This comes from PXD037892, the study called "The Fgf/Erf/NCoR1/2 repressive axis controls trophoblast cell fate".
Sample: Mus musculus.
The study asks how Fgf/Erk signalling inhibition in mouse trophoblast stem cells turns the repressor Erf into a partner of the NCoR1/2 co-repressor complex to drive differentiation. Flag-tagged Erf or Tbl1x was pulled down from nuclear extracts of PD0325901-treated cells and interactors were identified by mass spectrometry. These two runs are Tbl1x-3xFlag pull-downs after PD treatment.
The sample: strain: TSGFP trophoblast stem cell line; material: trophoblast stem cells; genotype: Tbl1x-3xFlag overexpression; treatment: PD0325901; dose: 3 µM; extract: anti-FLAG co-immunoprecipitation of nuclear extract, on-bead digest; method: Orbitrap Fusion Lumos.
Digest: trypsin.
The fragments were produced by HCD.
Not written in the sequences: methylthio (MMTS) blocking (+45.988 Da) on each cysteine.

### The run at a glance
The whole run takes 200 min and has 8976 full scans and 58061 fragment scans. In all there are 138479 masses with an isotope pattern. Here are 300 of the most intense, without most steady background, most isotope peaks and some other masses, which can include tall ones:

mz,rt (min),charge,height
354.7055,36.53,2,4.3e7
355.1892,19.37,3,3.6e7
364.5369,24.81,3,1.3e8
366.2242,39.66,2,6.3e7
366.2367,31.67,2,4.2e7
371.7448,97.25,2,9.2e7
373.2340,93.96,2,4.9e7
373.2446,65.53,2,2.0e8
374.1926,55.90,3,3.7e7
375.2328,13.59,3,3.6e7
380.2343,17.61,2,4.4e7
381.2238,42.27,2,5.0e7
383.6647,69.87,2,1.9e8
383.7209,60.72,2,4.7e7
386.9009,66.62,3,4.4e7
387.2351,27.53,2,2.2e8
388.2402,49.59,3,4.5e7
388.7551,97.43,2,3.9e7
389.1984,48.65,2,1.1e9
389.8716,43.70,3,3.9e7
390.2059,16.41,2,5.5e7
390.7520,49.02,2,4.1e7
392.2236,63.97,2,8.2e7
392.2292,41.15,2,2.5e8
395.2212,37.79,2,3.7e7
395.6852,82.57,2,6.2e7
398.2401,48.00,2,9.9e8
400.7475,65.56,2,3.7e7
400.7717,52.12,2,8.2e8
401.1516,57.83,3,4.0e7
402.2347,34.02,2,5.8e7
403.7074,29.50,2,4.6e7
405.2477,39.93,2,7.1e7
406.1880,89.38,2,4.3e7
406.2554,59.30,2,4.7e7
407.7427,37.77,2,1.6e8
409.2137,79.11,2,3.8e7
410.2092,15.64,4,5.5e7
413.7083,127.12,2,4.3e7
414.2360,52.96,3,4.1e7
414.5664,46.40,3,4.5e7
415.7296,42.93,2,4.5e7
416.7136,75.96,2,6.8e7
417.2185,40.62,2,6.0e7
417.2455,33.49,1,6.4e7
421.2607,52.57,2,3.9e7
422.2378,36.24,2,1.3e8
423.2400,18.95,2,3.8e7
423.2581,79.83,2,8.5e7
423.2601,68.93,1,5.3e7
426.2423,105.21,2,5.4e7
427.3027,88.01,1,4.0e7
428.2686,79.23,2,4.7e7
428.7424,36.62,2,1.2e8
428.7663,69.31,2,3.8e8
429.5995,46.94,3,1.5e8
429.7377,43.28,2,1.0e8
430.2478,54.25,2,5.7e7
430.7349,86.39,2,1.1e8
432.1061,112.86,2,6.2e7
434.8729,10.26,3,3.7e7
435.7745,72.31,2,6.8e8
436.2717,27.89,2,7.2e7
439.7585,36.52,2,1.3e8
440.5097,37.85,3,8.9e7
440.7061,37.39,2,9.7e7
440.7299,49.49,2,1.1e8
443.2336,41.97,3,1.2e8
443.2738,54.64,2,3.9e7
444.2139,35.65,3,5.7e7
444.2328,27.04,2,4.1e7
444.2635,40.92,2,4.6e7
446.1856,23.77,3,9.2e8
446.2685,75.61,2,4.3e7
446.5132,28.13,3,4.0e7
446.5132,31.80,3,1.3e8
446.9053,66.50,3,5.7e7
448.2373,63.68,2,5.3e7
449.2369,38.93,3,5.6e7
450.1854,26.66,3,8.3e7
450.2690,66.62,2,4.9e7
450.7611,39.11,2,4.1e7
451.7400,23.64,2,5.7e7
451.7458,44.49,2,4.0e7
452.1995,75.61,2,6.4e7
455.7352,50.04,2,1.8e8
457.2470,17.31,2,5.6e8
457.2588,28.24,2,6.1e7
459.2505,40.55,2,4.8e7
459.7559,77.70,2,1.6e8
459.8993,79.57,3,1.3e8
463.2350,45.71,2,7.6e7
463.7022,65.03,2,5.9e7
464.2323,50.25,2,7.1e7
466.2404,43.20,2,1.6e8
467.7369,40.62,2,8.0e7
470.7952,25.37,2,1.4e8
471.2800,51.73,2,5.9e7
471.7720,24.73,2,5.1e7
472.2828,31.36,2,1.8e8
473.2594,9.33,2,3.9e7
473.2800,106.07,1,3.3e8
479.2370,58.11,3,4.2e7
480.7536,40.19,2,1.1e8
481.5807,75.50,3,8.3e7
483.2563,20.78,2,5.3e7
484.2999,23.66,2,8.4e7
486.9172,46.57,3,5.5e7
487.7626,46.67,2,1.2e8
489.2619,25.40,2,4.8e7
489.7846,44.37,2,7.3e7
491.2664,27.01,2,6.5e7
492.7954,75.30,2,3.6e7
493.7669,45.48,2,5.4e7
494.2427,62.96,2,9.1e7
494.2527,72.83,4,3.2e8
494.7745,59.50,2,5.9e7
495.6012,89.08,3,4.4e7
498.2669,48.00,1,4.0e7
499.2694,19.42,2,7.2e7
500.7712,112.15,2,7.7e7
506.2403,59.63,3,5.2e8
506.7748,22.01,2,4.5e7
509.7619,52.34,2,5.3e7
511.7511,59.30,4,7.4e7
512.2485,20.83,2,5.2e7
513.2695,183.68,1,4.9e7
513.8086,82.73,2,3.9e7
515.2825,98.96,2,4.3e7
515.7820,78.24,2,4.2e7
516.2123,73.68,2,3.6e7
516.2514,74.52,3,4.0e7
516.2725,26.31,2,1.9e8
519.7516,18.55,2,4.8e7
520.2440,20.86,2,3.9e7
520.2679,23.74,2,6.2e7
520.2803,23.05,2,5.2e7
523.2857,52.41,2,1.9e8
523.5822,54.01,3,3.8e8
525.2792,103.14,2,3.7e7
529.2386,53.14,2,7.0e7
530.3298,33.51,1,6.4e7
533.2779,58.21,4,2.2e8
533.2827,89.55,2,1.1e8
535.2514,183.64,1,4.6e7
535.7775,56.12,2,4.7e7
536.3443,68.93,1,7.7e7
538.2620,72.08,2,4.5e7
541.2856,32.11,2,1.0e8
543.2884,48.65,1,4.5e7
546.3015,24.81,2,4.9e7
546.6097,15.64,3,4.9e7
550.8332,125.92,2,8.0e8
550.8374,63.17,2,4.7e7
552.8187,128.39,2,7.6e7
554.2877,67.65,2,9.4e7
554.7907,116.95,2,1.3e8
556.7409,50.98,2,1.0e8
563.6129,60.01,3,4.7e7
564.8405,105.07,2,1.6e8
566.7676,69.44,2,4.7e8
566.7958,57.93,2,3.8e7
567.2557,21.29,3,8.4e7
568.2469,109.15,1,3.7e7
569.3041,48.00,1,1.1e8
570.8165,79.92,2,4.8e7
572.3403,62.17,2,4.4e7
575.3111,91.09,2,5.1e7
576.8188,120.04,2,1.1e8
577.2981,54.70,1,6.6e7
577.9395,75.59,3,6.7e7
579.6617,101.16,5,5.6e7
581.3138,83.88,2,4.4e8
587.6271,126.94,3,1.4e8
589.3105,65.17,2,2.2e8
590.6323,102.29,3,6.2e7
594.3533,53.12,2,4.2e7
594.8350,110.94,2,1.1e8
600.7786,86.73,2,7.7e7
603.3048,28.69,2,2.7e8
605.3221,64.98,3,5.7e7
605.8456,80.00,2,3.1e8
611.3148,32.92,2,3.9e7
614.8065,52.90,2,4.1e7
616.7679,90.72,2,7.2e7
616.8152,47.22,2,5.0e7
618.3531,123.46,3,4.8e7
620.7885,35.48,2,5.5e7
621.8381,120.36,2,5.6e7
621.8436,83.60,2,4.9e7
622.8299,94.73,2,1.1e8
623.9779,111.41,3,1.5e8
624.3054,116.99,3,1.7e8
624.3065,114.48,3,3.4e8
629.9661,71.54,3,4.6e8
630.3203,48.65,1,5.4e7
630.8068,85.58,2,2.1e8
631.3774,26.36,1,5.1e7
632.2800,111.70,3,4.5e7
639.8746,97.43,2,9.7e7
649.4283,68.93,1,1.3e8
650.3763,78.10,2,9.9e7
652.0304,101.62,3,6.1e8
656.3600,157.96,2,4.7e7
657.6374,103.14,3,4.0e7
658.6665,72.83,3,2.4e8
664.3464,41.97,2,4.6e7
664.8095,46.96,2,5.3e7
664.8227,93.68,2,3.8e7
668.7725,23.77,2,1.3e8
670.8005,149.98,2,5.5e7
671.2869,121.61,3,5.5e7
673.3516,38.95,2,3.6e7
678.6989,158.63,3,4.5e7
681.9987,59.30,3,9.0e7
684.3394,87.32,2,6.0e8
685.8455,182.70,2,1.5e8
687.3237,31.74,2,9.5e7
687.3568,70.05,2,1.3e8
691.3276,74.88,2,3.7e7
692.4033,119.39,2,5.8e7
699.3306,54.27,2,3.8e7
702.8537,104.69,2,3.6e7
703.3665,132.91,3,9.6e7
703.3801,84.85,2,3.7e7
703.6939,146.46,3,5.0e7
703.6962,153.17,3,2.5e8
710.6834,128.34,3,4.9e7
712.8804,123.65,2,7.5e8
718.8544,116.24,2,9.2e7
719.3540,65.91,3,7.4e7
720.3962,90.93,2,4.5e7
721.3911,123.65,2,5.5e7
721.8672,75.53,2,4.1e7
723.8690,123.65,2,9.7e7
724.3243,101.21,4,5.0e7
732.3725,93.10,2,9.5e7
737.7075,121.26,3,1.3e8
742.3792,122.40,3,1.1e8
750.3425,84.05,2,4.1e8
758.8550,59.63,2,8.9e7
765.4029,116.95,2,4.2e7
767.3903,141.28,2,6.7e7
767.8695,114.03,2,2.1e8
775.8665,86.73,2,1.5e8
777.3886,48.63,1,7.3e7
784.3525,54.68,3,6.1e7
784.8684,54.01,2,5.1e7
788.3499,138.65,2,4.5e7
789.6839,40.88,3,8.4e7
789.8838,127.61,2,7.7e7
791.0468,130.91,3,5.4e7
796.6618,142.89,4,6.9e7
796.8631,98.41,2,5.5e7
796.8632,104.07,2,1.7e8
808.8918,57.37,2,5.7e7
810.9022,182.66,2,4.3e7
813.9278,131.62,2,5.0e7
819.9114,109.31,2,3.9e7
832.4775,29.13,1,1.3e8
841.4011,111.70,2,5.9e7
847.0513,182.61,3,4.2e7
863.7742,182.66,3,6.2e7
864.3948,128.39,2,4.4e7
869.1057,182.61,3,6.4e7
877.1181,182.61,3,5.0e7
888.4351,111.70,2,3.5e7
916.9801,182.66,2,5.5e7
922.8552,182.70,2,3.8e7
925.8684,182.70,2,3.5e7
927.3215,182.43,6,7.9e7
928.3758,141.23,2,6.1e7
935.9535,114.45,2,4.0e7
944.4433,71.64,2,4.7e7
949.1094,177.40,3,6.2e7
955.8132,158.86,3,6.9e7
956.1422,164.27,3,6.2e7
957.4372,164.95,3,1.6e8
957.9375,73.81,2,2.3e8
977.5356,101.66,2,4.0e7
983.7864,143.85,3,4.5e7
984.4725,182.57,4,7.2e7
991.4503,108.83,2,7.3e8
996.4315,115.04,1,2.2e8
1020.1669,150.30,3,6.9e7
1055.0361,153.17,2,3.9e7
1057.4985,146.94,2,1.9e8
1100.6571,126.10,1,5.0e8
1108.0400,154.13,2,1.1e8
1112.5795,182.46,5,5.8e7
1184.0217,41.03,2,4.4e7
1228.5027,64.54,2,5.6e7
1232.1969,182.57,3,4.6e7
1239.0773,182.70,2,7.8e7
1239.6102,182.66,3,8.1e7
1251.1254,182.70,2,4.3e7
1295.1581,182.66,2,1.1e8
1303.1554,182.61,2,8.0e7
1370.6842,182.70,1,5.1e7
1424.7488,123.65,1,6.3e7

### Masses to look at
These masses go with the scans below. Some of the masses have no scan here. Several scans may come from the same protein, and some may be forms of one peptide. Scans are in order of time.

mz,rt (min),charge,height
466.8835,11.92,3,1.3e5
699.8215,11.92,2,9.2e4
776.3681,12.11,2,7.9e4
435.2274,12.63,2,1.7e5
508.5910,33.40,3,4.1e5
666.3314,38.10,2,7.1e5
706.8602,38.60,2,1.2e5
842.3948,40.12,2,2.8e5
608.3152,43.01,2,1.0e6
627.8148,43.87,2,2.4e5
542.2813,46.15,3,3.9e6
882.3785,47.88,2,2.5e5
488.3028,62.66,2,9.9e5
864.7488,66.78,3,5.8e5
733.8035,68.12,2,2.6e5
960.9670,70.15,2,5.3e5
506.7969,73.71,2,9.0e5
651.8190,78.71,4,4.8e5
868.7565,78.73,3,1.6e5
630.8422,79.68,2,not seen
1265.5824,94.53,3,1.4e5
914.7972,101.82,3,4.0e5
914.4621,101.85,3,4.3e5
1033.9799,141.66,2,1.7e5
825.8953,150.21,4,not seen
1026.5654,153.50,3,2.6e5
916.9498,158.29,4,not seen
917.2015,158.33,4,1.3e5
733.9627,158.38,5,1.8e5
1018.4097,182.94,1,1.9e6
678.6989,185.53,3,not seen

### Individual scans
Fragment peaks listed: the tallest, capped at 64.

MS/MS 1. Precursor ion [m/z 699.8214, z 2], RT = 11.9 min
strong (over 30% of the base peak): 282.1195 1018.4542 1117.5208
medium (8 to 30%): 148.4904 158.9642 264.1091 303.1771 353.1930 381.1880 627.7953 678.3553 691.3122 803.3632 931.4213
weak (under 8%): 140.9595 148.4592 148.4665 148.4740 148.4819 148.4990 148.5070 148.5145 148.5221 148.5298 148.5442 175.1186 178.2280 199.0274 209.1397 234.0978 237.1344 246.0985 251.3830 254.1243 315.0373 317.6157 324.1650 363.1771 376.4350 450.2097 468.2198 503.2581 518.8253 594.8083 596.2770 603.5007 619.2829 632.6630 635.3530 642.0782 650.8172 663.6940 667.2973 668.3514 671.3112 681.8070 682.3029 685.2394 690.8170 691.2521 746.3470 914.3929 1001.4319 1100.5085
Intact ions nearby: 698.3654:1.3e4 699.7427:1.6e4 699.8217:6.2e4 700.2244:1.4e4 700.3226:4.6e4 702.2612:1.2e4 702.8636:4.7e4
Fragment annotation:
m/z 175.1186: y1
m/z 303.1771: y2
m/z 503.2581: y4
m/z 746.3470: y6
m/z 803.3632: y7
m/z 931.4213: y8
m/z 1018.4542: y9
m/z 1117.5208: y10
m/z 627.7953: y11^2
m/z 671.3112: y12^2
m/z 282.1195: b3
m/z 381.1880: b4
m/z 468.2198: b5
m/z 596.2770: b6
m/z 914.3929: y8-NH3
m/z 1001.4319: y9-NH3
m/z 619.2829: y11-NH3^2
m/z 264.1091: b3-H2O
m/z 363.1771: b4-H2O
m/z 450.2097: b5-H2O
m/z 254.1243: a3
m/z 353.1930: a4
m/z 690.8170: p-H2O^2
m/z 691.3122: p-NH3^2
m/z 209.1397: internal HV-CO
m/z 237.1344: internal HV
m/z 324.1650: internal SHV
First choice: GSHVSQGNEAEQR
Confidence: 0.99

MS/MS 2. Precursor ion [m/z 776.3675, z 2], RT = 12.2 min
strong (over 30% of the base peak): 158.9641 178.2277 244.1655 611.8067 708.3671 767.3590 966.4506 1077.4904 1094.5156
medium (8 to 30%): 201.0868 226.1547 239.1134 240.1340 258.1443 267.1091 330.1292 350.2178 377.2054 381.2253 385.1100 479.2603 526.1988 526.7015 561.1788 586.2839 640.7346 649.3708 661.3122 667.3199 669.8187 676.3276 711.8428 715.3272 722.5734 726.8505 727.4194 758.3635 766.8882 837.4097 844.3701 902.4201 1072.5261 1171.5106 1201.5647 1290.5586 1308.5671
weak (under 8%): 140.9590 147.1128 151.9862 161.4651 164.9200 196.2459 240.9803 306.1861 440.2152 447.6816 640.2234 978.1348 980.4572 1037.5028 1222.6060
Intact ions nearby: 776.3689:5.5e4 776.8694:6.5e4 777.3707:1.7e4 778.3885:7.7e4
Fragment annotation:
m/z 147.1128: y1
m/z 244.1655: y2
m/z 381.2253: y3
m/z 708.3671: y6
m/z 837.4097: y7
m/z 966.4506: y8
m/z 1094.5156: y9
m/z 1222.6060: y10
m/z 611.8067: y10^2
m/z 676.3276: y11^2
m/z 711.8428: y12^2
m/z 201.0868: b2
m/z 330.1292: b3
m/z 586.2839: b5
m/z 715.3272: b6
m/z 844.3701: b7
m/z 1171.5106: b10
m/z 1308.5671: b11
m/z 226.1547: y2-H2O
m/z 1077.4904: y9-NH3
m/z 667.3199: y11-H2O^2
m/z 440.2152: b4-H2O
m/z 1290.5586: b11-H2O
m/z 767.3590: p-H2O^2
m/z 239.1134: internal TH
m/z 240.1340: internal EK-H2O
m/z 258.1443: internal EK
First choice: EAEKQEEPETHPK
Confidence: 0.99

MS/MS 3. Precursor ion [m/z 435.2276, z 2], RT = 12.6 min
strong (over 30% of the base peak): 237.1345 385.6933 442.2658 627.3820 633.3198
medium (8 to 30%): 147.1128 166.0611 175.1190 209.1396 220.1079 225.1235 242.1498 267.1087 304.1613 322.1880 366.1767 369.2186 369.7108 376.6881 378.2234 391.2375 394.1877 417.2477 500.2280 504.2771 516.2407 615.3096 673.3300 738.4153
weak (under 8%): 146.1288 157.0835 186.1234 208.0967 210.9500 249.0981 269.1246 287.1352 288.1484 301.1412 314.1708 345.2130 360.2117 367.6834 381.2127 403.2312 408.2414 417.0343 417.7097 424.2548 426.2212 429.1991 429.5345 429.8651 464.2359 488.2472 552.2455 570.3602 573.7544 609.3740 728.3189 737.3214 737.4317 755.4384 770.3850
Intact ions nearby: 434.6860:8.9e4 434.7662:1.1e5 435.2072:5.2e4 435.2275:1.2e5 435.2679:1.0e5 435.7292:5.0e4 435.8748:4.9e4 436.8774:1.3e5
Fragment annotation:
m/z 175.1190: y1
m/z 304.1613: y2
m/z 403.2312: y3
m/z 504.2771: y4
m/z 633.3198: y5
m/z 770.3850: y6
m/z 385.6933: y6^2
m/z 237.1345: b2
m/z 366.1767: b3
m/z 287.1352: y2-NH3
m/z 615.3096: y5-H2O
m/z 376.6881: y6-H2O^2
m/z 209.1396: a2
m/z 426.2212: p-H2O^2
m/z 249.0981: internal HE-H2O
m/z 267.1087: internal HE
First choice: VHETVER
Confidence: 0.99
Apparently also in the isolation window: LQGKPPTK (2+), giving y1 147.1128, b2 242.1498, y3 345.2130, y4 442.2658, y5 570.3602, y6 627.3820, y7 755.4384

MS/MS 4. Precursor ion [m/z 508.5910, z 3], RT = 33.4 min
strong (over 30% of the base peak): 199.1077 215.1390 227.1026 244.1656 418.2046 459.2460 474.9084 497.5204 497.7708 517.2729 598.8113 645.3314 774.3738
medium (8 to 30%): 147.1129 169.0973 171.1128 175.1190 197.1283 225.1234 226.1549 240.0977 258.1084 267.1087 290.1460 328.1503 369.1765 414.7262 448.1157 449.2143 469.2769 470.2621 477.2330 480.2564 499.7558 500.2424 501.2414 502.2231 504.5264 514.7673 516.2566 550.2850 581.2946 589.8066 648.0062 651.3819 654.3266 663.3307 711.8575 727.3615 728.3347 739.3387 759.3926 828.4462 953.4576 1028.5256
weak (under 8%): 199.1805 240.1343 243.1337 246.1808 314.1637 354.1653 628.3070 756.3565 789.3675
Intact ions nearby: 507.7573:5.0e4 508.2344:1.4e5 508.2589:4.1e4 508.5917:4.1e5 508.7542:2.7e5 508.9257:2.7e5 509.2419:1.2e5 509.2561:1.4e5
Fragment annotation:
m/z 147.1129: y1
m/z 244.1656: y2
m/z 470.2621: y4
m/z 828.4462: y7
m/z 414.7262: y7^2
m/z 1028.5256: y9
m/z 514.7673: y9^2
m/z 550.2850: y10^2
m/z 598.8113: y11^2
m/z 663.3307: y12^2
m/z 711.8575: y13^2
m/z 474.9084: y13^3
m/z 199.1077: b2
m/z 328.1503: b3
m/z 226.1549: y2-H2O
m/z 581.2946: y5-H2O
m/z 589.8066: y11-H2O^2
m/z 654.3266: y12-H2O^2
m/z 171.1128: a2
m/z 240.1343: internal PAA
m/z 369.1765: internal EPAA
First choice: TPEPAAETKEPEPK
Confidence: 0.99

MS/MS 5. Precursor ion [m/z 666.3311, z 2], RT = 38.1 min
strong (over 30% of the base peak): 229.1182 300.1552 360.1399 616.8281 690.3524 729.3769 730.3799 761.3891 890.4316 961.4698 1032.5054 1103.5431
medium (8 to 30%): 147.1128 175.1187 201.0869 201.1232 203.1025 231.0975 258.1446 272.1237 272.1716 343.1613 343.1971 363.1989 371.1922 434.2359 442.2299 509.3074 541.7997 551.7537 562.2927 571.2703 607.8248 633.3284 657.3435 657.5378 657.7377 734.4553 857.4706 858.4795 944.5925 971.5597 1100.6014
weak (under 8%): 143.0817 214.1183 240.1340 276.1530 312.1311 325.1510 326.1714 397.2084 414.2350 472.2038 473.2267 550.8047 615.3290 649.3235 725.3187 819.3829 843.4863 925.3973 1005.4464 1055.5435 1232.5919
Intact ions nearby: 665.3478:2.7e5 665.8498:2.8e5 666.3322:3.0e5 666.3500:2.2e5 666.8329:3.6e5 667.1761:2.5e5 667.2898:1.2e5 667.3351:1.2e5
Fragment annotation:
m/z 175.1187: y1
m/z 363.1989: y3
m/z 434.2359: y4
m/z 562.2927: y5
m/z 633.3284: y6
m/z 690.3524: y7
m/z 761.3891: y8
m/z 890.4316: y9
m/z 961.4698: y10
m/z 1032.5054: y11
m/z 1103.5431: y12
m/z 1232.5919: y13
m/z 229.1182: b2
m/z 300.1552: b3
m/z 371.1922: b4
m/z 442.2299: b5
m/z 571.2703: b6
m/z 201.1232: a2
m/z 343.1971: a4
m/z 414.2350: a5
m/z 143.0817: internal AA
m/z 201.0869: internal EA
m/z 214.1183: internal AAA
m/z 272.1237: internal EAA
m/z 343.1613: internal EAAA
First choice: VEAAAEAGAQASTR
Confidence: 0.99
Apparently also in the isolation window: TEELKPQVEEK (2+), giving y1 147.1128, b2 231.0975, y2 276.1530, b3 360.1399, b4 473.2267, y6 729.3769, y7 857.4706

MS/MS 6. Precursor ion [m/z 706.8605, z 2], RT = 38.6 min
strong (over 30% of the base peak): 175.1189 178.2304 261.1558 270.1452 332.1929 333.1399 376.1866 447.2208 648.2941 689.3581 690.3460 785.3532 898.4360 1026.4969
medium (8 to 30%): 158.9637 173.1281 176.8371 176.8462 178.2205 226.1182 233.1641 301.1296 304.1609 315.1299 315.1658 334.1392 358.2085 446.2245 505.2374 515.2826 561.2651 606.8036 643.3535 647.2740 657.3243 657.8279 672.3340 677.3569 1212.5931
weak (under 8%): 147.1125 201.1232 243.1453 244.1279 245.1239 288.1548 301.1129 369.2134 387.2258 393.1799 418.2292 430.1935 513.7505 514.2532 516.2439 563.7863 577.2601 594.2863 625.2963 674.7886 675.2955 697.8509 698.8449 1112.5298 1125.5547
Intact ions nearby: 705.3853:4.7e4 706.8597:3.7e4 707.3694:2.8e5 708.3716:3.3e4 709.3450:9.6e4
Fragment annotation:
m/z 175.1189: y1
m/z 304.1609: y2
m/z 648.2941: y6
m/z 785.3532: y7
m/z 393.1799: y7^2
m/z 898.4360: y8
m/z 1026.4969: y9
m/z 513.7505: y9^2
m/z 1125.5547: y10
m/z 1212.5931: y11
m/z 606.8036: y11^2
m/z 657.3243: y12^2
m/z 201.1232: b2
m/z 288.1548: b3
m/z 387.2258: b4
m/z 515.2826: b5
m/z 505.2374: y9-NH3^2
m/z 270.1452: b3-H2O
m/z 369.2134: b4-H2O
m/z 173.1281: a2
m/z 697.8509: p-H2O^2
m/z 315.1658: internal SVQ
m/z 514.2532: y9^2 13C
m/z 657.8279: y12^2 13C
First choice: VTSVQIHGASEER
Confidence: 0.99

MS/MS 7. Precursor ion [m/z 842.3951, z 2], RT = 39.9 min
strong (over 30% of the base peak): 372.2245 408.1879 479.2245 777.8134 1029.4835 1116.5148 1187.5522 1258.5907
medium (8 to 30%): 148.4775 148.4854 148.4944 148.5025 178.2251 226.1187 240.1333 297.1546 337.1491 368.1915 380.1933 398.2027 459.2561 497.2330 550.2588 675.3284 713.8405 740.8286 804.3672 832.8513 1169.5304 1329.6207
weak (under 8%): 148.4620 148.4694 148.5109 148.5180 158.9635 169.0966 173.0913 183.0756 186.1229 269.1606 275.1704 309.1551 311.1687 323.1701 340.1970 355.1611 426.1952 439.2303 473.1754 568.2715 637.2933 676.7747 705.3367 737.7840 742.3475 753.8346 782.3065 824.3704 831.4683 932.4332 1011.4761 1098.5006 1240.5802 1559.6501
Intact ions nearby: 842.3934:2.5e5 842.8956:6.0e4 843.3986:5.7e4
Fragment annotation:
m/z 275.1704: y2
m/z 372.2245: y3
m/z 459.2561: y4
m/z 675.3284: y6
m/z 804.3672: y7
m/z 932.4332: y8
m/z 1029.4835: y9
m/z 1116.5148: y10
m/z 1187.5522: y11
m/z 1258.5907: y12
m/z 1329.6207: y13
m/z 713.8405: y14^2
m/z 742.3475: y15^2
m/z 355.1611: b4
m/z 426.1952: b5
m/z 497.2330: b6
m/z 568.2715: b7
m/z 1011.4761: y9-H2O
m/z 1098.5006: y10-H2O
m/z 1169.5304: y11-H2O
m/z 1240.5802: y12-H2O
m/z 705.3367: y14-NH3^2
m/z 183.0756: b2-H2O
m/z 337.1491: b4-H2O
m/z 408.1879: b5-H2O
m/z 479.2245: b6-H2O
m/z 550.2588: b7-H2O
m/z 637.2933: b8-H2O
m/z 173.0913: a2
m/z 398.2027: a5
m/z 169.0966: internal PA
m/z 226.1187: internal PQ
m/z 240.1333: internal PAA
m/z 297.1546: internal AGPA
m/z 311.1687: internal PAAA
First choice: EAGPAAASPQESESPQK
Confidence: 0.99

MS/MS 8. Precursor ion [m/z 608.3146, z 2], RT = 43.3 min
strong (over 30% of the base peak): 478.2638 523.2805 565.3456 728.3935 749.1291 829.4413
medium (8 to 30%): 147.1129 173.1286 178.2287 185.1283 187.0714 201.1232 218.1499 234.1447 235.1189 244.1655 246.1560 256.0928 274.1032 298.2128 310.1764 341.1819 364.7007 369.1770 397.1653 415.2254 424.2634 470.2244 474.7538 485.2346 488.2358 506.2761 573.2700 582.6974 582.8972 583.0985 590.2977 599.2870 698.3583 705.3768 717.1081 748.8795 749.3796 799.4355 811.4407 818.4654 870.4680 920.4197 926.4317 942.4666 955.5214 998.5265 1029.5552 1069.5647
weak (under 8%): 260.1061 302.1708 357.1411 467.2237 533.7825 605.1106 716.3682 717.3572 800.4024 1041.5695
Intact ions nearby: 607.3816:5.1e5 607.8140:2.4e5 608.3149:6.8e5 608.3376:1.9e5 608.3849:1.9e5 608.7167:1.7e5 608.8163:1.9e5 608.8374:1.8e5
Fragment annotation:
m/z 147.1129: y1
m/z 244.1655: y2
m/z 728.3935: y7
m/z 364.7007: y7^2
m/z 829.4413: y8
m/z 415.2254: y8^2
m/z 1029.5552: y10
m/z 187.0714: b2
m/z 274.1032: b3
m/z 488.2358: b5
m/z 506.2761: y10-H2O^2
m/z 256.0928: b3-H2O
m/z 369.1770: b4-H2O
m/z 470.2244: b5-H2O
m/z 302.1708: internal SIT
m/z 485.2346: internal PTQSA
First choice: ADSITPTQSAPK
Confidence: 0.99
Apparently also in the isolation window: MQHLEQTLSK (2+), giving y2 234.1447, b2 260.1061, b3 397.1653, y6 705.3768, y7 818.4654, y8 955.5214

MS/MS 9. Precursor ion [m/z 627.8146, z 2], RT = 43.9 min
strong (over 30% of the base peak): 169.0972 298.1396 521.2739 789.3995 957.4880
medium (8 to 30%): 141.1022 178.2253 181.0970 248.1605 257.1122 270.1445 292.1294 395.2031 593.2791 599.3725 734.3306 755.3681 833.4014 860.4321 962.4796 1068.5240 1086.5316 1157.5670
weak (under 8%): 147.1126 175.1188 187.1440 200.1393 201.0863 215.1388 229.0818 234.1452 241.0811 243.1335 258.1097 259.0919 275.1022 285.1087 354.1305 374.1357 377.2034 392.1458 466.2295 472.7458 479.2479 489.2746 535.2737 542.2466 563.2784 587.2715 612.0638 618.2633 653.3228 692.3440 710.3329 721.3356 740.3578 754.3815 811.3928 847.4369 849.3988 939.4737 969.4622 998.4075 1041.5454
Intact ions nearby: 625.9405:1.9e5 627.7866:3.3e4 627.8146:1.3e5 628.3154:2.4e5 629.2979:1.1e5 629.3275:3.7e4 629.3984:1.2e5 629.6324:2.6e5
Fragment annotation:
m/z 147.1126: y1
m/z 248.1605: y2
m/z 377.2034: y3
m/z 593.2791: y5
m/z 692.3440: y6
m/z 789.3995: y7
m/z 395.2031: y7^2
m/z 860.4321: y8
m/z 957.4880: y9
m/z 479.2479: y9^2
m/z 1086.5316: y10
m/z 1157.5670: y11
m/z 169.0972: b2
m/z 298.1396: b3
m/z 466.2295: b5
m/z 563.2784: b6
m/z 939.4737: y9-H2O
m/z 1068.5240: y10-H2O
m/z 141.1022: a2
m/z 270.1445: a3
m/z 201.0863: internal AE
m/z 241.0811: internal EE-H2O
m/z 259.0919: internal EE
m/z 542.2466: internal PVSEE
First choice: PAEPAPVSEETK
Confidence: 0.99

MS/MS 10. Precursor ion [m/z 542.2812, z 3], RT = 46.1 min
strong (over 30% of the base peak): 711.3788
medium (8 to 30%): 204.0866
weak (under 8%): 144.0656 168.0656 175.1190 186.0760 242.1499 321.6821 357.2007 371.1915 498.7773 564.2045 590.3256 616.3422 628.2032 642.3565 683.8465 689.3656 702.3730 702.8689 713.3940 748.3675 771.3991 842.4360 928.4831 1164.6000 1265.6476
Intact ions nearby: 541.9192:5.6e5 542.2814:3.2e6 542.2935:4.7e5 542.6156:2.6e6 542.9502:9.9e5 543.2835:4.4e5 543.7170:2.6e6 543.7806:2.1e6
Fragment annotation:
m/z 175.1190: y1
m/z 683.8465: y12^2
m/z 748.3675: y13^2
First choice: KEPAETPRPAEGWR isolated at M+1
Confidence: 0.60

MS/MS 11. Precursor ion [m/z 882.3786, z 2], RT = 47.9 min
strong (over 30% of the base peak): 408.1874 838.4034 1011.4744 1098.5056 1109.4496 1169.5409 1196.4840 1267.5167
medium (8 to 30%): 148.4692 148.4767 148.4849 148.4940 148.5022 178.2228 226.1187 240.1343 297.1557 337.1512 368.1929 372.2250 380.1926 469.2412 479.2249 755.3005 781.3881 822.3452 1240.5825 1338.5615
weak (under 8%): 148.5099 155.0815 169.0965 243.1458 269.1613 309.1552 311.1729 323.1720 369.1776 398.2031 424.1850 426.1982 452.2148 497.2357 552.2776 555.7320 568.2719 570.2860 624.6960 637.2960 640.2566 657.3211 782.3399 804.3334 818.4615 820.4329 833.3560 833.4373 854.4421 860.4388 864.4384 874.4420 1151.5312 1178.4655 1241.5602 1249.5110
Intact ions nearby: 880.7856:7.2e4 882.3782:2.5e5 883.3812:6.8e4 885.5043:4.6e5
Against scan 7, this peptide measures about 79.97 Da heavier. Shared peaks include that scan's b5, b6, b7 and y3. Shifted by that mass: scan 7's y6 to 755.3005, y9 to 1109.4496, y10 to 1196.4840, y11 to 1267.5167, y12 to 1338.5615.
Fragment annotation:
m/z 372.2250: y3
m/z 755.3005: y6
m/z 1109.4496: y9
m/z 1196.4840: y10
m/z 1267.5167: y11
m/z 1338.5615: y12
m/z 782.3399: y15^2
m/z 426.1982: b5
m/z 497.2357: b6
m/z 568.2719: b7
m/z 570.2860: y5-H3PO4
m/z 657.3211: y6-H3PO4
m/z 1011.4744: y9-H3PO4
m/z 1098.5056: y10-H3PO4
m/z 1178.4655: y10-H2O
m/z 1169.5409: y11-H3PO4
m/z 1249.5110: y11-H2O
m/z 1240.5825: y12-H3PO4
m/z 337.1512: b4-H2O
m/z 408.1874: b5-H2O
m/z 479.2249: b6-H2O
m/z 637.2960: b8-H2O
m/z 398.2031: a5
m/z 469.2412: a6
m/z 155.0815: internal GP
m/z 169.0965: internal PA
m/z 226.1187: internal PQ
m/z 240.1343: internal PAA
m/z 297.1557: internal AGPA
m/z 311.1729: internal PAAA
First choice: EAGPAAASPQESES(ph)PQK
Confidence: 0.85
Lower-ranked matches: EAGPAAASPQES(ph)ESPQK [0.10]
Localization is not certain.

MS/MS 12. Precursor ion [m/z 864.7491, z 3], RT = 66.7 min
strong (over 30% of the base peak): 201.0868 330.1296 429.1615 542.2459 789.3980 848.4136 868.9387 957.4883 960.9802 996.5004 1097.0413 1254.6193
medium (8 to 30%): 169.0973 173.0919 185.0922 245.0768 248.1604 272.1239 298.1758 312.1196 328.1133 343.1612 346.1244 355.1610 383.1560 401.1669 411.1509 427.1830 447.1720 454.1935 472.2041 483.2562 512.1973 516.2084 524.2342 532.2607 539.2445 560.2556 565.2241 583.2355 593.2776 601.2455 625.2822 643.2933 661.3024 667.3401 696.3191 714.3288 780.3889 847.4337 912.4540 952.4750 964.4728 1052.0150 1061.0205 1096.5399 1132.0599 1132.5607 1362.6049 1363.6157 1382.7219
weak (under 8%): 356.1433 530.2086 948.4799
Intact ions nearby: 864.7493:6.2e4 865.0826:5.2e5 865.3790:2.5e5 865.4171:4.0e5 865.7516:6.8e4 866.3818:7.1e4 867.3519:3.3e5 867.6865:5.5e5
Compared with scan 9, this peptide measures about 1337.61 Da heavier. Shared peaks include scan 9's y2, y5, y7 and y9.
Fragment annotation:
m/z 248.1604: y2
m/z 593.2776: y5
m/z 789.3980: y7
m/z 957.4883: y9
m/z 1254.6193: y12
m/z 1382.7219: y13
m/z 868.9387: y17^2
m/z 912.4540: y18^2
m/z 960.9802: y19^2
m/z 996.5004: y20^2
m/z 1061.0205: y21^2
m/z 1096.5399: y22^2
m/z 1132.0599: y23^2
m/z 201.0868: b2
m/z 330.1296: b3
m/z 401.1669: b4
m/z 472.2041: b5
m/z 601.2455: b6
m/z 952.4750: y19-NH3^2
m/z 1052.0150: y21-H2O^2
m/z 312.1196: b3-H2O
m/z 383.1560: b4-H2O
m/z 454.1935: b5-H2O
m/z 583.2355: b6-H2O
m/z 661.3024: b14-NH3^2
m/z 173.0919: a2
m/z 169.0973: internal AP
m/z 185.0922: internal PS
m/z 272.1239: internal EAA
m/z 328.1133: internal SEE-H2O
m/z 343.1612: internal AAEA
m/z 346.1244: internal SEE
m/z 355.1610: internal PAGE
m/z 447.1720: internal SEET
m/z 483.2562: internal PAGEK
m/z 539.2445: internal PSPAGE
m/z 542.2459: internal PVSEE
m/z 643.2933: internal PVSEET
m/z 1097.0413: y22^2 13C
m/z 1132.5607: y23^2 13C
First choice: AEEAAEAPSPAGEKPAEPAPVSEETK
Confidence: 0.99

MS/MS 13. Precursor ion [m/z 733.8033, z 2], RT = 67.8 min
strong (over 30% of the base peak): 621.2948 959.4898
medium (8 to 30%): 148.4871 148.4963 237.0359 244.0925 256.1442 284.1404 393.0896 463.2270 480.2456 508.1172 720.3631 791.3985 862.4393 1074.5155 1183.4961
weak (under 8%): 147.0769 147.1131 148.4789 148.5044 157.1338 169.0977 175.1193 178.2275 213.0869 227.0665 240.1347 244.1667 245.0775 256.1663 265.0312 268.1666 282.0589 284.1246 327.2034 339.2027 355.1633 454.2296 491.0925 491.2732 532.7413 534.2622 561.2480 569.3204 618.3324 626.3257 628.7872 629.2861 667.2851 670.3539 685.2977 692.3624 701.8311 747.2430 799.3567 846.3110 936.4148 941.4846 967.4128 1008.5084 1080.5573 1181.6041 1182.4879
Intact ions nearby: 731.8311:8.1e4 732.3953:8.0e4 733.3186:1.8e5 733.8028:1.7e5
Fragment annotation:
m/z 175.1193: y1
m/z 463.2270: y5
m/z 534.2622: y6
m/z 621.2948: y7
m/z 720.3631: y8
m/z 791.3985: y9
m/z 862.4393: y10
m/z 959.4898: y11
m/z 480.2456: y11^2
m/z 1074.5155: y12
m/z 265.0312: b2
m/z 393.0896: b3
m/z 508.1172: b4
m/z 747.2430: b7
m/z 846.3110: b8
m/z 941.4846: y11-H2O
m/z 667.2851: y14-H2O^2
m/z 491.0925: b4-NH3
m/z 237.0359: a2
m/z 169.0977: internal PA
m/z 213.0869: internal DP
m/z 240.1347: internal PAA
m/z 244.0925: internal QD
m/z 284.1246: internal DPA
m/z 339.2027: internal PAAV
m/z 355.1633: internal DPAA
First choice: DCQDPAAVSAGSGSR
Confidence: 0.99

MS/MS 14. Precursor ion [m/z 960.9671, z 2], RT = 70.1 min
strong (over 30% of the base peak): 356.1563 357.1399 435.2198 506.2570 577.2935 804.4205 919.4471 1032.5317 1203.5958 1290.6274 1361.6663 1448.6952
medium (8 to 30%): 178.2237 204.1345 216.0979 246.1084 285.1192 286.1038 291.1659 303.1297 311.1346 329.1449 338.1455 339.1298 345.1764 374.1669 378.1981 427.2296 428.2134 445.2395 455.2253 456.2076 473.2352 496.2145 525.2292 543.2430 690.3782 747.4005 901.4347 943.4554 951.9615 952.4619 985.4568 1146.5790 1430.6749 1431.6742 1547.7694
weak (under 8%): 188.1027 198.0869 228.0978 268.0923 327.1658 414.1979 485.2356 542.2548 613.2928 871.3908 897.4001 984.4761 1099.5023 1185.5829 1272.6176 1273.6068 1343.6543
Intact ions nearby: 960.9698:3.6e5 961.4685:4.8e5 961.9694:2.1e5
Fragment annotation:
m/z 204.1345: y2
m/z 291.1659: y3
m/z 378.1981: y4
m/z 435.2198: y5
m/z 506.2570: y6
m/z 577.2935: y7
m/z 690.3782: y8
m/z 747.4005: y9
m/z 804.4205: y10
m/z 919.4471: y11
m/z 1032.5317: y12
m/z 1146.5790: y13
m/z 1203.5958: y14
m/z 1290.6274: y15
m/z 1361.6663: y16
m/z 1448.6952: y17
m/z 1547.7694: y18
m/z 216.0979: b2
m/z 303.1297: b3
m/z 374.1669: b4
m/z 473.2352: b5
m/z 901.4347: y11-H2O
m/z 1185.5829: y14-H2O
m/z 1272.6176: y15-H2O
m/z 1273.6068: y15-NH3
m/z 1343.6543: y16-H2O
m/z 1430.6749: y17-H2O
m/z 1431.6742: y17-NH3
m/z 198.0869: b2-H2O
m/z 285.1192: b3-H2O
m/z 286.1038: b3-NH3
m/z 356.1563: b4-H2O
m/z 357.1399: b4-NH3
m/z 455.2253: b5-H2O
m/z 456.2076: b5-NH3
m/z 542.2548: b6-H2O
m/z 543.2430: b6-NH3
m/z 613.2928: b7-H2O
m/z 871.3908: b10-H2O
m/z 984.4761: b11-H2O
m/z 985.4568: b11-NH3
m/z 1099.5023: b12-H2O
m/z 188.1027: a2
m/z 445.2395: a5
m/z 951.9615: p-H2O^2
m/z 952.4619: p-NH3^2
m/z 228.0978: internal SSA-H2O
m/z 246.1084: internal SSA
m/z 345.1764: internal SSAV
First choice: QSSAVSASGNLN(deam)GGIAAGSSGK
Confidence: 0.99

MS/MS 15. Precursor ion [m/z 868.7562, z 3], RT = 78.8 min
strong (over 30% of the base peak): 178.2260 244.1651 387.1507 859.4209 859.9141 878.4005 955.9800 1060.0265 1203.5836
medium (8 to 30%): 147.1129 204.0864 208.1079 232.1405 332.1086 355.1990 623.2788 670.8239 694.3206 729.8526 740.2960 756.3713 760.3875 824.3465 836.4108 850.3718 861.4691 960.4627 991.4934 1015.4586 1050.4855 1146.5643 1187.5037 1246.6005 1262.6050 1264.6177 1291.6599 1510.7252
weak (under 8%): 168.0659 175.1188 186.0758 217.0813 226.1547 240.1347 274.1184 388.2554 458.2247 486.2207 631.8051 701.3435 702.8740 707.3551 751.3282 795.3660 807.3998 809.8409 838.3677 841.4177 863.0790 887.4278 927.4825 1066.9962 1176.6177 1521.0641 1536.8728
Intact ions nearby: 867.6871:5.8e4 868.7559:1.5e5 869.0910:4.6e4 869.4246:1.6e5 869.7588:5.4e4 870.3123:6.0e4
Fragment annotation:
m/z 147.1129: y1
m/z 244.1651: y2
m/z 960.4627: y8
m/z 1146.5643: y10
m/z 1203.5836: y11
m/z 670.8239: y12^2
m/z 955.9800: y18^2
m/z 991.4934: y19^2
m/z 1060.0265: y20^2
m/z 807.3998: y23^3
m/z 836.4108: y24^3
m/z 387.1507: b4
m/z 486.2207: b5
m/z 623.2788: b6
m/z 694.3206: b7
m/z 751.3282: b8
m/z 1050.4855: b11
m/z 1264.6177: b13
m/z 701.3435: b14^2
m/z 729.8526: b15^2
m/z 887.4278: b18^2
m/z 226.1547: y2-H2O
m/z 355.1990: y3-NH3
m/z 1246.6005: b13-H2O
m/z 458.2247: a5
m/z 863.0790: p-NH3^3
First choice: PSSDVHAGLGELTHGSVETQETQPK
Confidence: 0.99

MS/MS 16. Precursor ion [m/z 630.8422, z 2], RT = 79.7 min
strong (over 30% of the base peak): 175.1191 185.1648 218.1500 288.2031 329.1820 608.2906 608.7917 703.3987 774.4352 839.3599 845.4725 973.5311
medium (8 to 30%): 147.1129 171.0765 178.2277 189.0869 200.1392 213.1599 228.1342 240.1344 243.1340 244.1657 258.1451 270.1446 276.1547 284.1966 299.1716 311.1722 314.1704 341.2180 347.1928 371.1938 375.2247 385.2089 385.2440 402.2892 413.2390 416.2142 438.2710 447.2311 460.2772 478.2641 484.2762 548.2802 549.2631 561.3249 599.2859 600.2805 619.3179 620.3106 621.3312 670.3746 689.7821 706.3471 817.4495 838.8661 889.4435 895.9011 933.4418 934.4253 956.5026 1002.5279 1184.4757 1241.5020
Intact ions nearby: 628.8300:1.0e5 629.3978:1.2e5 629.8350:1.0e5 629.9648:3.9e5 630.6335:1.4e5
Fragment annotation:
m/z 147.1129: y1
m/z 276.1547: y2
m/z 375.2247: y3
m/z 561.3249: y5
m/z 703.3987: y7
m/z 774.4352: y8
m/z 845.4725: y9
m/z 973.5311: y10
m/z 189.0869: b2
m/z 416.2142: b4
m/z 258.1451: y2-H2O
m/z 956.5026: y10-NH3
m/z 478.2641: y10-H2O^2
m/z 171.0765: b2-H2O
m/z 270.1446: b3-H2O
m/z 299.1716: internal VQA
m/z 329.1820: internal AASV
First choice: TSVQAAAASVVEK
Confidence: 0.99

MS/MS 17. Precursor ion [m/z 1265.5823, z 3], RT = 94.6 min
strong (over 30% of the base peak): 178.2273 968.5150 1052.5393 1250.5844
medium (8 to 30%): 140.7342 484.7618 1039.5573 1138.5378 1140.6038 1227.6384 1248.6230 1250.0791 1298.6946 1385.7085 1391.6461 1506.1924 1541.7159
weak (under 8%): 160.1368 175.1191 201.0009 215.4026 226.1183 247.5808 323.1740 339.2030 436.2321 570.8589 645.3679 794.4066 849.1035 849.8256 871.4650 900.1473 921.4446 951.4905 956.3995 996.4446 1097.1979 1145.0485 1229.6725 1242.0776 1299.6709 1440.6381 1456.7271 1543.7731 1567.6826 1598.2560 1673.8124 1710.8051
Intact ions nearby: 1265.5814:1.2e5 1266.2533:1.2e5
Fragment annotation:
m/z 175.1191: y1
m/z 645.3679: y6
m/z 871.4650: y8
m/z 436.2321: y8^2
m/z 968.5150: y9
m/z 484.7618: y9^2
m/z 1039.5573: y10
m/z 1140.6038: y11
m/z 1227.6384: y12
m/z 1385.7085: y14
m/z 1456.7271: y15
m/z 1543.7731: y16
m/z 1250.0791: y24^2
m/z 1391.6461: y27^2
m/z 951.4905: y9-NH3
m/z 996.4446: b11-NH3
m/z 226.1183: internal PQ
m/z 339.2030: internal PQL
m/z 1250.5844: y24^2 13C
First choice: GSGSSPQLANNPADPDREAEEESASASTAPPEGTQLAR
Confidence: 0.90

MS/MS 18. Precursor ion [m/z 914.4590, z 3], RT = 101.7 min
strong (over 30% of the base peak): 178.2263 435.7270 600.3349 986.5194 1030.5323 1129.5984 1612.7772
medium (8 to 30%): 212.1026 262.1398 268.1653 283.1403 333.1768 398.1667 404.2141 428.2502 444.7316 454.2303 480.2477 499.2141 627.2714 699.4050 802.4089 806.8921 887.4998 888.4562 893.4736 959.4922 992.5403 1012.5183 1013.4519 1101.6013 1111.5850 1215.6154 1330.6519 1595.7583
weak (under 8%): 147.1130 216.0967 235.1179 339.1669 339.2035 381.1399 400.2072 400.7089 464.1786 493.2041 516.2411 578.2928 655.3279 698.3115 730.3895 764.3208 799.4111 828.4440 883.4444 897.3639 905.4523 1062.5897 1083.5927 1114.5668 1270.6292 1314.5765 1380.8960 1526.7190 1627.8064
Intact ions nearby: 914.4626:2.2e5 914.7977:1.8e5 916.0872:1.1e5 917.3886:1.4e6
Fragment annotation:
m/z 147.1130: y1
m/z 262.1398: y2
m/z 333.1768: y3
m/z 404.2141: y4
m/z 600.3349: y6
m/z 699.4050: y7
m/z 828.4440: y8
m/z 986.5194: y10
m/z 1114.5668: y11
m/z 1215.6154: y12
m/z 1330.6519: y13
m/z 1612.7772: y16
m/z 806.8921: y16^2
m/z 235.1179: b2
m/z 730.3895: b7
m/z 888.4562: b9
m/z 444.7316: b9^2
m/z 959.4922: b10
m/z 480.2477: b10^2
m/z 1030.5323: b11
m/z 1129.5984: b12
m/z 1627.8064: b17
m/z 1595.7583: y16-NH3
m/z 799.4111: b8-H2O
m/z 400.2072: b8-H2O^2
m/z 435.7270: b9-H2O^2
m/z 1012.5183: b11-H2O
m/z 1111.5850: b12-H2O
m/z 1101.6013: a12
m/z 212.1026: internal PN
m/z 268.1653: internal AVP
m/z 283.1403: internal PNA
m/z 339.2035: internal AAVP
m/z 398.1667: internal PNAD
m/z 454.2303: internal PVAAD
m/z 499.2141: internal PNADT
m/z 627.2714: internal PNADTQ
First choice: HPPLEGVSAAAVPNADTQASEVPVAADK
Confidence: 0.99

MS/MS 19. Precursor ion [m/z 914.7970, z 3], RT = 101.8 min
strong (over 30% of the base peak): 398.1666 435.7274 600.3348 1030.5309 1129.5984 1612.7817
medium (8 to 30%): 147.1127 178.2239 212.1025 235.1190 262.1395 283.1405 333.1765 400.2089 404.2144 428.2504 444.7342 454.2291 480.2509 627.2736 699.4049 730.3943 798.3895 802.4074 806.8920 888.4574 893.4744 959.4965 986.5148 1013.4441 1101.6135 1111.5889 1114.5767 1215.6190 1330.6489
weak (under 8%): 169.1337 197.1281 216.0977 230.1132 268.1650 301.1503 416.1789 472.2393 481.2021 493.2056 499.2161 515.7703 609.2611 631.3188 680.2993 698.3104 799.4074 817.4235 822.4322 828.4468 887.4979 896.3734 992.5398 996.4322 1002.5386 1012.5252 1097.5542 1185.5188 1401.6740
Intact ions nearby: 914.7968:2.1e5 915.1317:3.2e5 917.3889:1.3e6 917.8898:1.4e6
Fragment annotation:
m/z 147.1127: y1
m/z 262.1395: y2
m/z 333.1765: y3
m/z 404.2144: y4
m/z 600.3348: y6
m/z 699.4049: y7
m/z 828.4468: y8
m/z 986.5148: y10
m/z 1114.5767: y11
m/z 1215.6190: y12
m/z 1330.6489: y13
m/z 1401.6740: y14
m/z 1612.7817: y16
m/z 806.8920: y16^2
m/z 235.1190: b2
m/z 631.3188: b6
m/z 730.3943: b7
m/z 817.4235: b8
m/z 888.4574: b9
m/z 444.7342: b9^2
m/z 959.4965: b10
m/z 480.2509: b10^2
m/z 1030.5309: b11
m/z 515.7703: b11^2
m/z 1129.5984: b12
m/z 1097.5542: y11-NH3
m/z 799.4074: b8-H2O
m/z 400.2089: b8-H2O^2
m/z 435.7274: b9-H2O^2
m/z 1012.5252: b11-H2O
m/z 1111.5889: b12-H2O
m/z 1002.5386: a11
m/z 169.1337: internal VP-CO
m/z 197.1281: internal VP
m/z 212.1025: internal PN
m/z 230.1132: internal TQ
m/z 268.1650: internal AVP
m/z 283.1405: internal PNA
m/z 301.1503: internal TQA
m/z 398.1666: internal PNAD
m/z 416.1789: internal ADTQ
m/z 454.2291: internal PVAAD
m/z 499.2161: internal PNADT
m/z 627.2736: internal PNADTQ
First choice: HPPLEGVSAAAVPNADTQASEVPVAADK isolated at M+1
Confidence: 0.99

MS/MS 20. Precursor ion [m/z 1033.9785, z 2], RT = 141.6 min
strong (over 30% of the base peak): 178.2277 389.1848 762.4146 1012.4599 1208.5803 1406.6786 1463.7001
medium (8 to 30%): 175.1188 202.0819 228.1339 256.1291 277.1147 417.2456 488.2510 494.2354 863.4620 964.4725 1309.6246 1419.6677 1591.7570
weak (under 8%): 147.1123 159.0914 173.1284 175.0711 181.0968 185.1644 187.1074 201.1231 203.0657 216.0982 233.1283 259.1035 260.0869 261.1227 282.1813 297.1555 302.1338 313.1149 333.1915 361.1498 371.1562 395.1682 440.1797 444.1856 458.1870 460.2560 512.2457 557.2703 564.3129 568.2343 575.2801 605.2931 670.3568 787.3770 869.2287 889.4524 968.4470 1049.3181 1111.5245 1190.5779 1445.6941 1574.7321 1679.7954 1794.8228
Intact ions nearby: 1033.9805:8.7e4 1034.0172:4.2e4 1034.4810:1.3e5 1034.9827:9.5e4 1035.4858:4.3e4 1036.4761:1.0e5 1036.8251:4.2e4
Fragment annotation:
m/z 175.1188: y1
m/z 417.2456: y3
m/z 564.3129: y4
m/z 762.4146: y6
m/z 863.4620: y7
m/z 1012.4599: y8
m/z 1111.5245: y9
m/z 1208.5803: y10
m/z 1309.6246: y11
m/z 1406.6786: y12
m/z 1463.7001: y13
m/z 1591.7570: y14
m/z 175.0711: b2
m/z 1190.5779: y10-H2O
m/z 1445.6941: y13-H2O
m/z 1574.7321: y14-NH3
m/z 787.3770: y14-H2O^2
m/z 256.1291: b3-H2O
m/z 371.1562: b4-H2O
m/z 458.1870: b5-H2O
m/z 187.1074: internal SV
m/z 203.0657: internal DS
m/z 216.0982: internal SQ
m/z 302.1338: internal SVD
First choice: SSVDSQGPTPVCTPTFLER
Confidence: 0.99

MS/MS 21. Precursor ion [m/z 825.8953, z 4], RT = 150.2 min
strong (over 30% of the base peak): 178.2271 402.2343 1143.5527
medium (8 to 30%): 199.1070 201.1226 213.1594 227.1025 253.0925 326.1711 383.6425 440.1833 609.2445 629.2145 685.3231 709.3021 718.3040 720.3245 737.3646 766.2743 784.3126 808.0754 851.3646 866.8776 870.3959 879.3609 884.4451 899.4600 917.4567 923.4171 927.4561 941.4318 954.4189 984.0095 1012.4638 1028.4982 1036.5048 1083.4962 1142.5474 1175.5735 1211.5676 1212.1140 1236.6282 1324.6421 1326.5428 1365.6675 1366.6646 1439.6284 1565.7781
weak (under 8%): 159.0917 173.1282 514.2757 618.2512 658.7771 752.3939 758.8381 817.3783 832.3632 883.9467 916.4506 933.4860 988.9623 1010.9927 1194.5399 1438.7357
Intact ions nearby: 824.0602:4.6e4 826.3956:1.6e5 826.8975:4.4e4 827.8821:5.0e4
Fragment annotation:
m/z 402.2343: y4
m/z 870.3959: y8
m/z 941.4318: y9
m/z 1012.4638: y10
m/z 1083.4962: y11
m/z 1211.5676: y12
m/z 1324.6421: y13
m/z 883.9467: y17^2
m/z 933.4860: y18^2
m/z 984.0095: y19^2
m/z 808.0754: y24^3
m/z 253.0925: b2
m/z 629.2145: b5
m/z 766.2743: b6
m/z 383.6425: b6^2
m/z 879.3609: b7
m/z 440.1833: b7^2
m/z 618.2512: b11^2
m/z 718.3040: b13^2
m/z 832.3632: b15^2
m/z 988.9623: b18^2
m/z 923.4171: y9-H2O
m/z 1194.5399: y12-NH3
m/z 609.2445: b11-H2O^2
m/z 658.7771: b12-H2O^2
m/z 709.3021: b13-H2O^2
m/z 758.8381: b14-H2O^2
m/z 866.8776: b16-H2O^2
m/z 1036.5048: b19-H2O^2
m/z 851.3646: a7
m/z 173.1282: internal VT-CO
m/z 201.1226: internal VT
m/z 326.1711: internal LPD
First choice: DHCVQHLPDGSVTVESILIQAAAHSEDPGTK
Confidence: 0.99

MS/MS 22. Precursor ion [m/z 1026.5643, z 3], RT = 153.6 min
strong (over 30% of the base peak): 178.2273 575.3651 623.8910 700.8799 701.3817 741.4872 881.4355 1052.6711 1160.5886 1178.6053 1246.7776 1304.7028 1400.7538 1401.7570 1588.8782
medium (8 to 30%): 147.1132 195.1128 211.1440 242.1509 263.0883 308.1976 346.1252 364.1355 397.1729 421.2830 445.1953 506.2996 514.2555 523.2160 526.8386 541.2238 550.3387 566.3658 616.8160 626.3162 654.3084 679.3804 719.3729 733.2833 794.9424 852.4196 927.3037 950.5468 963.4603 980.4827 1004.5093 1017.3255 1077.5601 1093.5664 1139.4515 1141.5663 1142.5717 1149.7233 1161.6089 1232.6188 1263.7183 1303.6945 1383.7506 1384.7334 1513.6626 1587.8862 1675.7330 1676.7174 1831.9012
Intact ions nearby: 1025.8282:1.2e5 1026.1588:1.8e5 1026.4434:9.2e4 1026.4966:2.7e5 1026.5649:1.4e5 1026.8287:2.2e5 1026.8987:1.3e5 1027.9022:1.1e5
Fragment annotation:
m/z 147.1132: y1
m/z 741.4872: y7
m/z 1052.6711: y10
m/z 526.8386: y10^2
m/z 1149.7233: y11
m/z 575.3651: y11^2
m/z 1246.7776: y12
m/z 623.8910: y12^2
m/z 950.5468: y19^2
m/z 550.3387: b5
m/z 679.3804: b6
m/z 881.4355: b8
m/z 1077.5601: b10
m/z 1178.6053: b11
m/z 1831.9012: b18
m/z 566.3658: y11-H2O^2
m/z 1160.5886: b11-H2O
m/z 1004.5093: b20-H2O^2
m/z 308.1976: internal IPP
m/z 397.1729: internal PPSD
m/z 445.1953: internal IESD
m/z 506.2996: internal PPPTI
m/z 541.2238: internal PPSDSG
First choice: VHSIIESDPVTPPSDSGIPPPTIPLVTIAK
Confidence: 0.90
Apparently also in the isolation window: KYLAGADPSTVEMCYPPIIQSGGNYNLK (3+), giving b7 719.3729, y8 852.4196, y9 980.4827, y10 1093.5664, b12 1232.6188, y12 1303.6945, y13 1400.7538

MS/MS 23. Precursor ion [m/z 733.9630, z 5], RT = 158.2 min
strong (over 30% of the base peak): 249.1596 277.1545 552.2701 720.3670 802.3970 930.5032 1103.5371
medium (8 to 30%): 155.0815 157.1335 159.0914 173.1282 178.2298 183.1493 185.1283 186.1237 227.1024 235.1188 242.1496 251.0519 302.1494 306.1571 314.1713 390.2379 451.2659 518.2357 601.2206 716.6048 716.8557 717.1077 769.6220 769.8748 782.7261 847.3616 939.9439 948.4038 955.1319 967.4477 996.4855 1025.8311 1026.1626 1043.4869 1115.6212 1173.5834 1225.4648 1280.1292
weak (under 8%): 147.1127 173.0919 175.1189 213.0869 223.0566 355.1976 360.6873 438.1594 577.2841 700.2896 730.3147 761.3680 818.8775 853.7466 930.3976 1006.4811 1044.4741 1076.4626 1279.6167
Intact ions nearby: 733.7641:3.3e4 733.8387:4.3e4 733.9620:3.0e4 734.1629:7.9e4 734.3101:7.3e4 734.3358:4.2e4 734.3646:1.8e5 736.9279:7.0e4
Fragment annotation:
m/z 175.1189: y1
m/z 451.2659: y3
m/z 720.3670: y6
m/z 360.6873: y6^2
m/z 930.5032: y8
m/z 1115.6212: y10
m/z 761.3680: y13^2
m/z 818.8775: y14^2
m/z 939.9439: y16^2
m/z 996.4855: y17^2
m/z 1173.5834: y20^2
m/z 782.7261: y20^3
m/z 1279.6167: y22^2
m/z 955.1319: y25^3
m/z 1025.8311: y27^3
m/z 277.1545: b2
m/z 390.2379: b3
m/z 802.3970: b7
m/z 249.1596: a2
m/z 155.0815: internal PG
m/z 157.1335: internal LA-CO
m/z 185.1283: internal LA
m/z 186.1237: internal GK
m/z 213.0869: internal PD
m/z 227.1024: internal EP
m/z 235.1188: internal PH
m/z 306.1571: internal PHA
m/z 314.1713: internal LAE
m/z 355.1976: internal PEK
m/z 518.2357: internal PDPHA
m/z 159.0914: Imm-W
m/z 1026.1626: y27^3 13C
m/z 1280.1292: y22^2 13C
First choice: YILAEPDPHAPDPEKLELDCWAGKPIPGDLYR isolated at M+1
Confidence: 0.90

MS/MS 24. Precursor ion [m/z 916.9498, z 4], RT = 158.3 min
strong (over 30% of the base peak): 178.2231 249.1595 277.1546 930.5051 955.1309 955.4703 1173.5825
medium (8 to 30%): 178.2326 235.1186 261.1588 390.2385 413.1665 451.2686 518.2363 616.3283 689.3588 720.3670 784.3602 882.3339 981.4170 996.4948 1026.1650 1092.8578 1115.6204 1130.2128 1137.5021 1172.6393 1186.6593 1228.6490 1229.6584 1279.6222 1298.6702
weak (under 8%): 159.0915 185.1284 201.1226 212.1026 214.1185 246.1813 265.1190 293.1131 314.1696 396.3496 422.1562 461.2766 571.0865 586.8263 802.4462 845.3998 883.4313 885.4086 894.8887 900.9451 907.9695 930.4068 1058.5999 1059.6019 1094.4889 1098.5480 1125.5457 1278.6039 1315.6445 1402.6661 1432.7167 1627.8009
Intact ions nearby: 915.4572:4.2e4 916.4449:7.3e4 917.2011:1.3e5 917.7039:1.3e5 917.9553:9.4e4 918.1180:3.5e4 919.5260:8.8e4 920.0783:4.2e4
Fragment annotation:
m/z 451.2686: y3
m/z 720.3670: y6
m/z 930.5051: y8
m/z 1058.5999: y9
m/z 1115.6204: y10
m/z 1186.6593: y11
m/z 996.4948: y17^2
m/z 1173.5825: y20^2
m/z 1279.6222: y22^2
m/z 955.1309: y25^3
m/z 1130.2128: y30^3
m/z 277.1546: b2
m/z 390.2385: b3
m/z 461.2766: b4
m/z 249.1595: a2
m/z 185.1284: internal LA
m/z 235.1186: internal PH
m/z 314.1696: internal LAE
m/z 413.1665: internal AEPD
m/z 518.2363: internal PDPHA
m/z 159.0915: Imm-W
m/z 955.4703: y25^3 13C
m/z 1059.6019: y9 13C
First choice: YILAEPDPHAPDPEKLELDCWAGKPIPGDLYR
Confidence: 0.90

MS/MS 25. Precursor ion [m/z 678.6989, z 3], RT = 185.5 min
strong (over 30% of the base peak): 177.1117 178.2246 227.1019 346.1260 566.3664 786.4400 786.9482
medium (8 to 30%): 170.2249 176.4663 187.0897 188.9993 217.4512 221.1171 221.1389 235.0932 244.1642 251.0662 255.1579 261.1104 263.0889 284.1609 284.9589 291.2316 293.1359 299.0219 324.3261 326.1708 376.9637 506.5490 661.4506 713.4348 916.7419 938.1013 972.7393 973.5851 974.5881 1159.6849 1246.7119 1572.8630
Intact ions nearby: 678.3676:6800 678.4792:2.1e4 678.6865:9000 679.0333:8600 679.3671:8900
Fragment annotation: no assignments
First choice: no reliable match

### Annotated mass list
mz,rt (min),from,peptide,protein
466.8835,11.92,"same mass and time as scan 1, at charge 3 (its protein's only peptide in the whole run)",GSHVSQGNEAEQR,Uimc1 (rests on one peptide)
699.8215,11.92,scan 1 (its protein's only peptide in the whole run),GSHVSQGNEAEQR,Uimc1 (rests on one peptide)
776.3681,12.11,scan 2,EAEKQEEPETHPK,Spen
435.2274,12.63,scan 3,VHETVER,Ints11
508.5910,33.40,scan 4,TPEPAAETKEPEPK,Spen
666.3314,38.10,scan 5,VEAAAEAGAQASTR,Spen
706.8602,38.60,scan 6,VTSVQIHGASEER,Spen
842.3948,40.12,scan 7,EAGPAAASPQESESPQK,Spen
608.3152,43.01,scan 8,ADSITPTQSAPK,Spen
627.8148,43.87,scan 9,PAEPAPVSEETK,Spen
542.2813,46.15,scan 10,KEPAETPRPAEGWR isolated at M+1 (uncertain),"Spen, if the peptide is right"
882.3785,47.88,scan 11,EAGPAAASPQESES(ph)PQK (site uncertain),Spen
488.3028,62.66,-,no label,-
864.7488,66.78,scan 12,AEEAAEAPSPAGEKPAEPAPVSEETK,Spen
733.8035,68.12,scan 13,DCQDPAAVSAGSGSR,Spen
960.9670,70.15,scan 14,QSSAVSASGNLN(deam)GGIAAGSSGK,Ash2l
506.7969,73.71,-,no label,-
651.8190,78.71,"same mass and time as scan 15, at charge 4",PSSDVHAGLGELTHGSVETQETQPK,Spen
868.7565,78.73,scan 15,PSSDVHAGLGELTHGSVETQETQPK,Spen
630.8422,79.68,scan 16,TSVQAAAASVVEK,Spen
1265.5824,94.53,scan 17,GSGSSPQLANNPADPDREAEEESASASTAPPEGTQLAR,Spen
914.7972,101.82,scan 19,HPPLEGVSAAAVPNADTQASEVPVAADK isolated at M+1,Spen
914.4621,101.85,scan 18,HPPLEGVSAAAVPNADTQASEVPVAADK,Spen
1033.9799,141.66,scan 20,SSVDSQGPTPVCTPTFLER,Nifk
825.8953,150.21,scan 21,DHCVQHLPDGSVTVESILIQAAAHSEDPGTK,Ints11
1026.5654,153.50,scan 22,VHSIIESDPVTPPSDSGIPPPTIPLVTIAK,Spen
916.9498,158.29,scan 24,YILAEPDPHAPDPEKLELDCWAGKPIPGDLYR,Ash2l
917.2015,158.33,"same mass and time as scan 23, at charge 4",YILAEPDPHAPDPEKLELDCWAGKPIPGDLYR isolated at M+1,Ash2l
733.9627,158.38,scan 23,YILAEPDPHAPDPEKLELDCWAGKPIPGDLYR isolated at M+1,Ash2l
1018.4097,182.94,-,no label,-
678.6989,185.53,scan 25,no label,-

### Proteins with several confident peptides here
- Scans 2, 4, 5, 6, 7, 8, 9, 11, 12, 13, 15, 16, 17, 18, 19 and 22: 14 peptides of Msx2-interacting protein (Spen, Q62504). These scans cover residues 366-378, 1080-1119, 1621-1647, 1674-1699, 1844-1856, 2024-2037, 2121-2175, 2448-2477, 2577-2604 and 2833-2844 of its 3644 residues. Scan 10 may belong here too.
- Scans 3 and 21: 2 peptides of Integrator complex subunit 11 (Ints11, Q9CWS4). These scans cover residues 225-231 and 540-570 of its 600 residues.
- Scans 14, 23 and 24: 2 peptides of Set1/Ash2 histone methyltransferase complex subunit ASH2 (Ash2l, Q91X20). These scans cover residues 268-289 and 338-369 of its 623 residues.